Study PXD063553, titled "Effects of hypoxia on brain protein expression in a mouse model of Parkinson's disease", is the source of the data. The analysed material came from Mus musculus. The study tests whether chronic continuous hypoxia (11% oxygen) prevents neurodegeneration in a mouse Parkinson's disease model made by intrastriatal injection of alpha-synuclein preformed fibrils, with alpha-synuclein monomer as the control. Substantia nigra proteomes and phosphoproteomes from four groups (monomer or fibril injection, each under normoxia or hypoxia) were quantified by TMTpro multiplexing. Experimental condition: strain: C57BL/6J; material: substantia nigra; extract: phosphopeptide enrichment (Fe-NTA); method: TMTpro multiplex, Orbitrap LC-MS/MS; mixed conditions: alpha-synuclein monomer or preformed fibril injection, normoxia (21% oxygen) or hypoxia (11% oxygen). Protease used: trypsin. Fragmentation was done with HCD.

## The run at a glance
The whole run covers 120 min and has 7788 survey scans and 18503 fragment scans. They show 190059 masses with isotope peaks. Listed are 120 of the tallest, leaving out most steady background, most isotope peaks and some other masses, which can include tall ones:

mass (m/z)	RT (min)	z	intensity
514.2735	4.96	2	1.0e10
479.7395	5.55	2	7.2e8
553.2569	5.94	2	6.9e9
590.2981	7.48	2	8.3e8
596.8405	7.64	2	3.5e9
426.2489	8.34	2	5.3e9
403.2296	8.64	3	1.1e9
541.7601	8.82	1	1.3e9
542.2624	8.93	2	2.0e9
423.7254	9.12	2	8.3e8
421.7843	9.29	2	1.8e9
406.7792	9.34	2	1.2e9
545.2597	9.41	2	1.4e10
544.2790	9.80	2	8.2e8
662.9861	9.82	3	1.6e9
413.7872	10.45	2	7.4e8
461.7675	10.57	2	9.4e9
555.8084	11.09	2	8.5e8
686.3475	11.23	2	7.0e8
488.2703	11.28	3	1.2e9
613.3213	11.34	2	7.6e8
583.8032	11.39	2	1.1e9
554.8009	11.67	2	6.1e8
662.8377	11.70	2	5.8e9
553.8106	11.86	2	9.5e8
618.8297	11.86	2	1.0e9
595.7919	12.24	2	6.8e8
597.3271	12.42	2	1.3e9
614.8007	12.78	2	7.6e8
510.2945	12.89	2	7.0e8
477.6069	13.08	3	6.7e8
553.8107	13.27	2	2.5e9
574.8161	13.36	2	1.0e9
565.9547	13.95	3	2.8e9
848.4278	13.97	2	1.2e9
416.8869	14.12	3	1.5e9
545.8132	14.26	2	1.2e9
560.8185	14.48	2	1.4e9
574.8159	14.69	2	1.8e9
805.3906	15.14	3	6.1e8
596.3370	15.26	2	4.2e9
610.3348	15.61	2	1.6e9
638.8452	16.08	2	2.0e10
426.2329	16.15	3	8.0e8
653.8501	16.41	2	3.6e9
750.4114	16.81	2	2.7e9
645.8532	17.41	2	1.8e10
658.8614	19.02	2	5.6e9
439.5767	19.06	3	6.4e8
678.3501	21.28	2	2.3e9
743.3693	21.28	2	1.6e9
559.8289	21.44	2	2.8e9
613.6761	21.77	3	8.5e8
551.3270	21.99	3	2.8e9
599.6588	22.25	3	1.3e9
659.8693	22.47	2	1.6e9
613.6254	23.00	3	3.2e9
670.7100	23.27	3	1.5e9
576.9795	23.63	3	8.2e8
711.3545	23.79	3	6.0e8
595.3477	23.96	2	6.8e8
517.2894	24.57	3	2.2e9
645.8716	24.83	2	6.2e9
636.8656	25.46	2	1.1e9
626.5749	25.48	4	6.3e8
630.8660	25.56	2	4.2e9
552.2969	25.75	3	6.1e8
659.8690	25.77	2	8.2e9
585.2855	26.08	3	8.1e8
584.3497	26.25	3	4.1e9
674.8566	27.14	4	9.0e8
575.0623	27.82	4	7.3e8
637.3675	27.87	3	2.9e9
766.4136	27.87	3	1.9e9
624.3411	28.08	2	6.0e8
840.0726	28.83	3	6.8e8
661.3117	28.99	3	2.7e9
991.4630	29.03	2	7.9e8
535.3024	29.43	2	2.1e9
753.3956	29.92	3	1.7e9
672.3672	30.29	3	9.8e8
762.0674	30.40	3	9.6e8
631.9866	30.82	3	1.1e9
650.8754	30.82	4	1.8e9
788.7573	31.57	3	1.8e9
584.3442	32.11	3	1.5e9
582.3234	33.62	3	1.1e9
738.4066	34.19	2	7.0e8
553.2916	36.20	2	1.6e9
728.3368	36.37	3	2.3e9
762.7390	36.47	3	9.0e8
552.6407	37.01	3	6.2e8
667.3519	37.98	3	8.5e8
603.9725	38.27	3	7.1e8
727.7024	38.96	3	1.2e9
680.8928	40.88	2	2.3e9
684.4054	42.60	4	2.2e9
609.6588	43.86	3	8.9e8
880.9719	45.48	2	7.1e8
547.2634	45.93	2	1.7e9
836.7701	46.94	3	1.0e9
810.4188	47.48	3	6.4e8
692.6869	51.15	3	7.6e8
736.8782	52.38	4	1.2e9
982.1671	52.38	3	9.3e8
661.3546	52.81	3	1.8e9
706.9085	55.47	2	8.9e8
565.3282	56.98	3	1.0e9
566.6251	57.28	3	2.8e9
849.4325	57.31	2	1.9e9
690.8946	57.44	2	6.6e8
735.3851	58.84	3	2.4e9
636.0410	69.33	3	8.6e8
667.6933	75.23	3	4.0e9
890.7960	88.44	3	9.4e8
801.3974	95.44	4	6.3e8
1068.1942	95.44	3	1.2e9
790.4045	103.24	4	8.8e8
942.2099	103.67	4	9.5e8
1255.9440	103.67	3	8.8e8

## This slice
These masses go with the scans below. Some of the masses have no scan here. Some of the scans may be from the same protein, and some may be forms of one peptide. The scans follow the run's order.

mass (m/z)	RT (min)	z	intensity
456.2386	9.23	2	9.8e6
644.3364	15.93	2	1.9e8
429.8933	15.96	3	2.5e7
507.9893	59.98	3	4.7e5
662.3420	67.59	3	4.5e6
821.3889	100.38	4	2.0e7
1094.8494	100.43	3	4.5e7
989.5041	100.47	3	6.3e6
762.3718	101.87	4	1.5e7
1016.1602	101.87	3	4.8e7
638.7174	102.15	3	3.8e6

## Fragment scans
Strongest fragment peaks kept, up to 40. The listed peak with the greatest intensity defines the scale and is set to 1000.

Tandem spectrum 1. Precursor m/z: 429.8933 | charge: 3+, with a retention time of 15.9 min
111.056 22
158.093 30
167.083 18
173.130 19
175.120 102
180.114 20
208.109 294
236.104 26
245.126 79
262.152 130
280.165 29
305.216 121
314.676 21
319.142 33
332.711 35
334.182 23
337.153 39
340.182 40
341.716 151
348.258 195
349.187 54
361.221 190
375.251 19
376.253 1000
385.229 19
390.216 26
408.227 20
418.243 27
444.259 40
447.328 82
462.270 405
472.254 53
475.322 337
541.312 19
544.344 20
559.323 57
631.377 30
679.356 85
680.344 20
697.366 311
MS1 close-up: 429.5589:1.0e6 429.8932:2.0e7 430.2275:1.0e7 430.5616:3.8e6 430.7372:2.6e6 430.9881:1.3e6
Matched peaks:
mz,ion
175.120,y1+
262.152,y2+
361.221,y3+
462.270,y4+
559.323,y5+
280.165,y5++
376.253,b1+
475.322,b2+
158.093,y1-NH3+
245.126,y2-NH3+
444.259,y4-H2O+
541.312,y5-H2O+
314.676,y6-H3PO4++
544.344,b3-H2O+
631.377,b4-H3PO4+
348.258,a1+
447.328,a2+
305.216,tag ion
Top hit: (+304.21)-AVSS(+79.97)PTVSR
Posterior probability: 0.90
Alternatives: (+304.21)-AVS(+79.97)SPTVSR (0.10)
Same sequence; the site is what is uncertain.
From: Tubulin polymerization-promoting protein (Tppp, Q7TQD2)

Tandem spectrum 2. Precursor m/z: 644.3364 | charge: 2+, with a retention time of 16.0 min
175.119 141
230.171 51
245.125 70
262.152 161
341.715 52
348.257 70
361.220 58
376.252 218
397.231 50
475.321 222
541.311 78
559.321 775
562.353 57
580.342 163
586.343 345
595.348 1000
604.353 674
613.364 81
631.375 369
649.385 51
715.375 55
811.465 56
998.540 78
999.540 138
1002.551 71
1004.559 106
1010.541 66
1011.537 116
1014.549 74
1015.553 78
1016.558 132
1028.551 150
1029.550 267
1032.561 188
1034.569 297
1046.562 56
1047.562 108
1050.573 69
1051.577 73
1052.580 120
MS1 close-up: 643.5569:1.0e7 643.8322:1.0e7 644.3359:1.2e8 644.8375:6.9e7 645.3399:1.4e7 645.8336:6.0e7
Same neutral mass as scan 1, at another charge and at about the same time. Recurring here: that scan's b1+, b2+, y1+, y2+, y3+ and y5+.
Matched peaks:
mz,ion
175.119,y1+
262.152,y2+
361.220,y3+
559.321,y5+
376.252,b1+
475.321,b2+
562.353,b3+
245.125,y2-NH3+
541.311,y5-H2O+
715.375,y7-H3PO4+
631.375,b4-H3PO4+
348.257,a1+
595.348,p-H3PO4++
Top hit: (+304.21)-AVSS(+79.97)PTVSR
Posterior probability: 0.98
Alternatives: none in contention
From: Tubulin polymerization-promoting protein (Tppp, Q7TQD2)

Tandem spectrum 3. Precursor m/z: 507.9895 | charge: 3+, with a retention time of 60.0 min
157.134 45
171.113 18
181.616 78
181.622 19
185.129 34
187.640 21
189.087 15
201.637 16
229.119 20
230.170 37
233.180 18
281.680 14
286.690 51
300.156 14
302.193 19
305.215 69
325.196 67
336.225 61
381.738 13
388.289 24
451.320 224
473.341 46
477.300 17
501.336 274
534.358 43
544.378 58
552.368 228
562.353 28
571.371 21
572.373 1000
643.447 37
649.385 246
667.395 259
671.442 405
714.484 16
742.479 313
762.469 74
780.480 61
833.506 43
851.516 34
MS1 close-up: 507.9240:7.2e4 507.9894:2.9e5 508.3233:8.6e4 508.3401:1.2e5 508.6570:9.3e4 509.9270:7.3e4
Matched peaks:
mz,ion
451.320,y1+
552.368,y2+
667.395,y3+
780.480,y4+
851.516,y5+
501.336,b2+
572.373,b3+
671.442,b4+
742.479,b5+
534.358,y2-H2O+
649.385,y3-H2O+
325.196,y3-H2O++
762.469,y4-H2O+
381.738,y4-H2O++
833.506,y5-H2O+
473.341,a2+
544.378,a3+
643.447,a4+
714.484,a5+
157.134,int(AL-CO)
171.113,int(VA)
185.129,int(AL)
229.119,int(LD)
300.156,int(ALD)
305.215,tag ion
Top hit: (+304.21)-PVAVALDTK(+304.21)
Posterior probability: 0.90
Alternatives: none in contention

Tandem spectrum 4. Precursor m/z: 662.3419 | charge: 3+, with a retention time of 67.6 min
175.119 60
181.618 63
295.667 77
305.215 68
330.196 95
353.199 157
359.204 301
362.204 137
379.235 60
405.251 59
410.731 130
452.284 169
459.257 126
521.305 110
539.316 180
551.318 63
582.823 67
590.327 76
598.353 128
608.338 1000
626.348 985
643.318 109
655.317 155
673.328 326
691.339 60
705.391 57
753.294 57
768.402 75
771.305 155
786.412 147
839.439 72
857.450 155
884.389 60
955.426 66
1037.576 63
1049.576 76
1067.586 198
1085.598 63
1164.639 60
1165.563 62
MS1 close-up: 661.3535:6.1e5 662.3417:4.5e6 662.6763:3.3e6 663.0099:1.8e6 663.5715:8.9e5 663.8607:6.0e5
Matched peaks:
mz,ion
175.119,y1+
359.204,y3+
771.305,y7+
884.389,y8+
955.426,y9+
1165.563,y11+
452.284,b1+
539.316,b2+
626.348,b3+
673.328,y7-H3PO4+
753.294,y7-H2O+
786.412,y8-H3PO4+
857.450,y9-H3PO4+
1067.586,y11-H3PO4+
1164.639,y12-H3PO4+
582.823,y12-H3PO4++
521.305,b2-H2O+
608.338,b3-H2O+
705.391,b4-H2O+
598.353,a3+
379.235,int(PPLA)
405.251,int(PPPL)
305.215,tag ion
Top hit: (+304.21)-FSSPPPLAIGTSS(+79.97)PSR
Posterior probability: 0.80
Alternatives: (+304.21)-FSSPPPLAIGTS(+79.97)SPSR (0.15)
Same sequence; the site is what is uncertain.
From: Ras-specific guanine nucleotide-releasing factor 1 (Rasgrf1, P27671)

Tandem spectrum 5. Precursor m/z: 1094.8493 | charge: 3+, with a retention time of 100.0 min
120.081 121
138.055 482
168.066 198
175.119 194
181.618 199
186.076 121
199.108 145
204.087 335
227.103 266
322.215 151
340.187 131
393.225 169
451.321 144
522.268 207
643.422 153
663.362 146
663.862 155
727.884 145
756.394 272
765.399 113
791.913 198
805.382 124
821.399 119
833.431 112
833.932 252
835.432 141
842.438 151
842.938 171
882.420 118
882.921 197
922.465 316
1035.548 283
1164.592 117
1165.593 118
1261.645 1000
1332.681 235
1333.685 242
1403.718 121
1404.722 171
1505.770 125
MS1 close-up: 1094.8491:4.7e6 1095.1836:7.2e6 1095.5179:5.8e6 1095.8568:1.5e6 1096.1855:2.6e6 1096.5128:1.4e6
Matched peaks:
mz,ion
175.119,y1+
393.225,y3+
522.268,y4+
835.432,y7+
922.465,y8+
1035.548,y9+
1164.592,y10+
1261.645,y11+
1332.681,y12+
1403.718,y13+
643.422,b3-H3PO4+
322.215,b3-H3PO4++
765.399,b12-H3PO4++
805.382,b12-H2O++
199.108,int(PE-CO)
227.103,int(PE)
340.187,int(PEL)
120.081,F immonium
1165.593,y10+ M+1
1333.685,y12+ M+1
1404.722,y13+ M+1
Top hit: (+304.21)-RLS(+79.97)LESEGANEGAT(+79.97)AAPELSALEEAFR
Posterior probability: 0.55
Alternatives: (+304.21)-RLS(+79.97)LES(+79.97)EGANEGATAAPELSALEEAFR (0.25); (+304.21)-RLSLES(+79.97)EGANEGAT(+79.97)AAPELSALEEAFR (0.05)
Same sequence; the site is what is uncertain.
From: Tubulin polymerization-promoting protein (Tppp, Q7TQD2)

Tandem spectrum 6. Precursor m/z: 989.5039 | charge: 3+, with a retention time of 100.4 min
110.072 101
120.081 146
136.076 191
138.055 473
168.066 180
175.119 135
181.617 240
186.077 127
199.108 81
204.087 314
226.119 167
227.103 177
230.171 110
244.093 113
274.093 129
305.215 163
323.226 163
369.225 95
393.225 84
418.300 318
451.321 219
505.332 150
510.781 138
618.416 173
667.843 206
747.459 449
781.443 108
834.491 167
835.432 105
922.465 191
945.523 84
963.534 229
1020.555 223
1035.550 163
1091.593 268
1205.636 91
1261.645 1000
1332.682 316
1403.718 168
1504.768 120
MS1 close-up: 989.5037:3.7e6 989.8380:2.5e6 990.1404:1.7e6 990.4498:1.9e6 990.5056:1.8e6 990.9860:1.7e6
Matched peaks:
mz,ion
175.119,y1+
393.225,y3+
835.432,y7+
922.465,y8+
1035.550,y9+
1261.645,y11+
1332.682,y12+
1403.718,y13+
1504.768,y14+
418.300,b1+
505.332,b2+
618.416,b3+
747.459,b4+
834.491,b5+
963.534,b6+
1020.555,b7+
1091.593,b8+
1205.636,b9+
945.523,b6-H2O+
199.108,int(PE-CO)
227.103,int(PE)
244.093,int(NE)
120.081,F immonium
305.215,tag ion
Top hit: (+304.21)-LSLESEGANEGATAAPELSALEEAFR
Posterior probability: 0.99
Alternatives: none in contention
From: Tubulin polymerization-promoting protein (Tppp, Q7TQD2)

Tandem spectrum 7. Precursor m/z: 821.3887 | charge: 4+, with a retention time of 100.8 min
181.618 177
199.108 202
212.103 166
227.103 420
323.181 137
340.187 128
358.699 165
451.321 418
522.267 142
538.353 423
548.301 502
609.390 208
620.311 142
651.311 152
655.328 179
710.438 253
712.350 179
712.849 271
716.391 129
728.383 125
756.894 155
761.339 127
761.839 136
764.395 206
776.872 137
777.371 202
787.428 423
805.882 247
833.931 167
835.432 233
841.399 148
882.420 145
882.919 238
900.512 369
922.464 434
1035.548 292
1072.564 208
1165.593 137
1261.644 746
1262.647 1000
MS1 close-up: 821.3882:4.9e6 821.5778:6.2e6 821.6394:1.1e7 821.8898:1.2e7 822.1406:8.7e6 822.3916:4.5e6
Relative to scan 6, this peptide measures about 316.04 Da heavier. The peaks in common include that scan's y7+, y8+, y9+ and y11+.
Matched peaks:
mz,ion
522.267,y4+
651.311,y5+
764.395,y6+
835.432,y7+
922.464,y8+
1035.548,y9+
1261.644,y11+
761.339,b10++
655.328,b9-H3PO4++
712.350,b10-H3PO4++
776.872,b11-H3PO4++
340.187,int(PEL)
712.849,b10-H3PO4++ M+1
761.839,b10++ M+1
777.371,b11-H3PO4++ M+1
1262.647,y11+ M+1
Top hit: (+304.21)-RLS(+79.97)LES(+79.97)EGANEGATAAPELSALEEAFR
Posterior probability: 0.90
Alternatives: none in contention
From: Tubulin polymerization-promoting protein (Tppp, Q7TQD2)

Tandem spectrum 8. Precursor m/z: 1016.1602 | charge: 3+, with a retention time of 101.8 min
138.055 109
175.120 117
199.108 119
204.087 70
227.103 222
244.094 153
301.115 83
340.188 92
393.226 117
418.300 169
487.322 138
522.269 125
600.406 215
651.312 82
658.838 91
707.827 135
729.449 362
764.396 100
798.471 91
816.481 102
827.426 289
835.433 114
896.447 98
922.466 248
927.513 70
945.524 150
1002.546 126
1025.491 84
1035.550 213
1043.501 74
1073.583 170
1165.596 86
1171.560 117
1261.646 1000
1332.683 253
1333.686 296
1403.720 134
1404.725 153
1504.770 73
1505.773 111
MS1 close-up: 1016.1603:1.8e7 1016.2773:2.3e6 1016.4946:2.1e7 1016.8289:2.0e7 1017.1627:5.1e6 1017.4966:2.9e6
Relative to scan 6, the neutral mass is about 79.97 Da heavier. The peaks in common include scan 6's y3+, y7+, y8+, y9+, y11+, y12+, y13+ and y14+. Shifted by that mass: that scan's b4+ to 827.426, b6+ to 1043.501, b8+ to 1171.560.
Matched peaks:
mz,ion
175.120,y1+
393.226,y3+
522.269,y4+
651.312,y5+
764.396,y6+
835.433,y7+
922.466,y8+
1035.550,y9+
1261.646,y11+
1332.683,y12+
1403.720,y13+
1504.770,y14+
418.300,b1+
827.426,b4+
1043.501,b6+
1171.560,b8+
487.322,b2-H3PO4+
600.406,b3-H3PO4+
729.449,b4-H3PO4+
816.481,b5-H3PO4+
896.447,b5-H2O+
945.524,b6-H3PO4+
1025.491,b6-H2O+
1002.546,b7-H3PO4+
1073.583,b8-H3PO4+
199.108,int(PE-CO)
227.103,int(PE)
244.094,int(NE)
301.115,int(NEG)
340.188,int(PEL)
1333.686,y12+ M+1
1404.725,y13+ M+1
1505.773,y14+ M+1
Top hit: (+304.21)-LS(+79.97)LESEGANEGATAAPELSALEEAFR
Posterior probability: 0.99
Alternatives: none in contention
From: Tubulin polymerization-promoting protein (Tppp, Q7TQD2)

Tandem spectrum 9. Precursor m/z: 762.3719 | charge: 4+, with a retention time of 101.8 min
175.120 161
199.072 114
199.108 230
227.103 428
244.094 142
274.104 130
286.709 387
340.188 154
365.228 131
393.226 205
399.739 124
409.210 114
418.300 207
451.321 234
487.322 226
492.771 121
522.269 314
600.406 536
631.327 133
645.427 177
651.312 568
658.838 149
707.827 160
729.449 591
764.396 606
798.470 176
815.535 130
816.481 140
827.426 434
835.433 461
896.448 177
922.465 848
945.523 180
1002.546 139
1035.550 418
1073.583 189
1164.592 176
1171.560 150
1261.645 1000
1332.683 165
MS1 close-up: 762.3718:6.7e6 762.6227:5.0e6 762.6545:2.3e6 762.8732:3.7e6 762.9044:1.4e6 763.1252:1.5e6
The same neutral mass as scan 8, in a different charge state and at about the same time. The peaks in common include that scan's y4+, y5+, y6+, y7+, y8+, y9+, y11+ and y12+.
Matched peaks:
mz,ion
175.120,y1+
393.226,y3+
522.269,y4+
651.312,y5+
764.396,y6+
835.433,y7+
922.465,y8+
1035.550,y9+
1164.592,y10+
1261.645,y11+
631.327,y11++
1332.683,y12+
418.300,b1+
827.426,b4+
1171.560,b8+
487.322,b2-H3PO4+
600.406,b3-H3PO4+
729.449,b4-H3PO4+
816.481,b5-H3PO4+
896.448,b5-H2O+
945.523,b6-H3PO4+
1002.546,b7-H3PO4+
1073.583,b8-H3PO4+
199.108,int(PE-CO)
227.103,int(PE)
244.094,int(NE)
274.104,int(SEG)
340.188,int(PEL)
Top hit: (+304.21)-LS(+79.97)LESEGANEGATAAPELSALEEAFR
Posterior probability: 0.99
Alternatives: none in contention
From: Tubulin polymerization-promoting protein (Tppp, Q7TQD2)

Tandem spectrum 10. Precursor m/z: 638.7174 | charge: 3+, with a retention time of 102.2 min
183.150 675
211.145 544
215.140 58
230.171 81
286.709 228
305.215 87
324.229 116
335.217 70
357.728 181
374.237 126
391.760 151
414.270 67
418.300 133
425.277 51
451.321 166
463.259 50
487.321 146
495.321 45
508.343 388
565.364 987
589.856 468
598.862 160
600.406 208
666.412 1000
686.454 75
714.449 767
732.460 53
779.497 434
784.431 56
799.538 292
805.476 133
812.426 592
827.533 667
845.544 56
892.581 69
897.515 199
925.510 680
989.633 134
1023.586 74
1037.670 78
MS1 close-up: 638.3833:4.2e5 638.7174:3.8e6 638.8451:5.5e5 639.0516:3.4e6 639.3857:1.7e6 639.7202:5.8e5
Matched peaks:
mz,ion
451.321,y1+
508.343,y2+
565.364,y3+
666.412,y4+
779.497,y5+
892.581,y6+
989.633,y7+
495.321,y7++
418.300,b1+
812.426,b4+
925.510,b5+
487.321,b2-H3PO4+
600.406,b3-H3PO4+
714.449,b4-H3PO4+
827.533,b5-H3PO4+
1037.670,b7-H3PO4+
784.431,a4+
897.515,a5+
183.150,int(IP-CO)
211.145,int(IP)
215.140,int(IT)
324.229,int(IPI)
425.277,int(PIIT)
305.215,tag ion
Top hit: (+304.21)-LS(+79.97)LNIPIITGGK(+304.21)
Posterior probability: 0.99
Alternatives: none in contention
From: Ras-specific guanine nucleotide-releasing factor 1 (Rasgrf1, P27671)

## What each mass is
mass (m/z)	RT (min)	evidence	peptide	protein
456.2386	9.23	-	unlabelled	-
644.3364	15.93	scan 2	(+304.21)-AVSS(+79.97)PTVSR	Tppp
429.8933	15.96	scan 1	(+304.21)-AVSS(+79.97)PTVSR (site uncertain)	Tppp
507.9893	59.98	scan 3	(+304.21)-PVAVALDTK(+304.21)	-
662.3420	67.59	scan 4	(+304.21)-FSSPPPLAIGTSS(+79.97)PSR (site uncertain)	Rasgrf1
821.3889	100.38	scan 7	(+304.21)-RLS(+79.97)LES(+79.97)EGANEGATAAPELSALEEAFR	Tppp
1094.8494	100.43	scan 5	(+304.21)-RLS(+79.97)LESEGANEGAT(+79.97)AAPELSALEEAFR (site uncertain)	Tppp
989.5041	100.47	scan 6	(+304.21)-LSLESEGANEGATAAPELSALEEAFR	Tppp
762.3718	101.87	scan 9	(+304.21)-LS(+79.97)LESEGANEGATAAPELSALEEAFR	Tppp
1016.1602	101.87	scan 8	(+304.21)-LS(+79.97)LESEGANEGATAAPELSALEEAFR	Tppp
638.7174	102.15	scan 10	(+304.21)-LS(+79.97)LNIPIITGGK(+304.21)	Rasgrf1

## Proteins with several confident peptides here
- Scans 1, 2, 5, 6, 7, 8 and 9: 3 peptides of Tubulin polymerization-promoting protein (Tppp, Q7TQD2). These scans cover residues 29-55 and 156-164 of its 218 residues.
- Scans 4 and 10: 2 peptides of Ras-specific guanine nucleotide-releasing factor 1 (Rasgrf1, P27671). These scans cover residues 725-740 and 744-755 of its 1262 residues.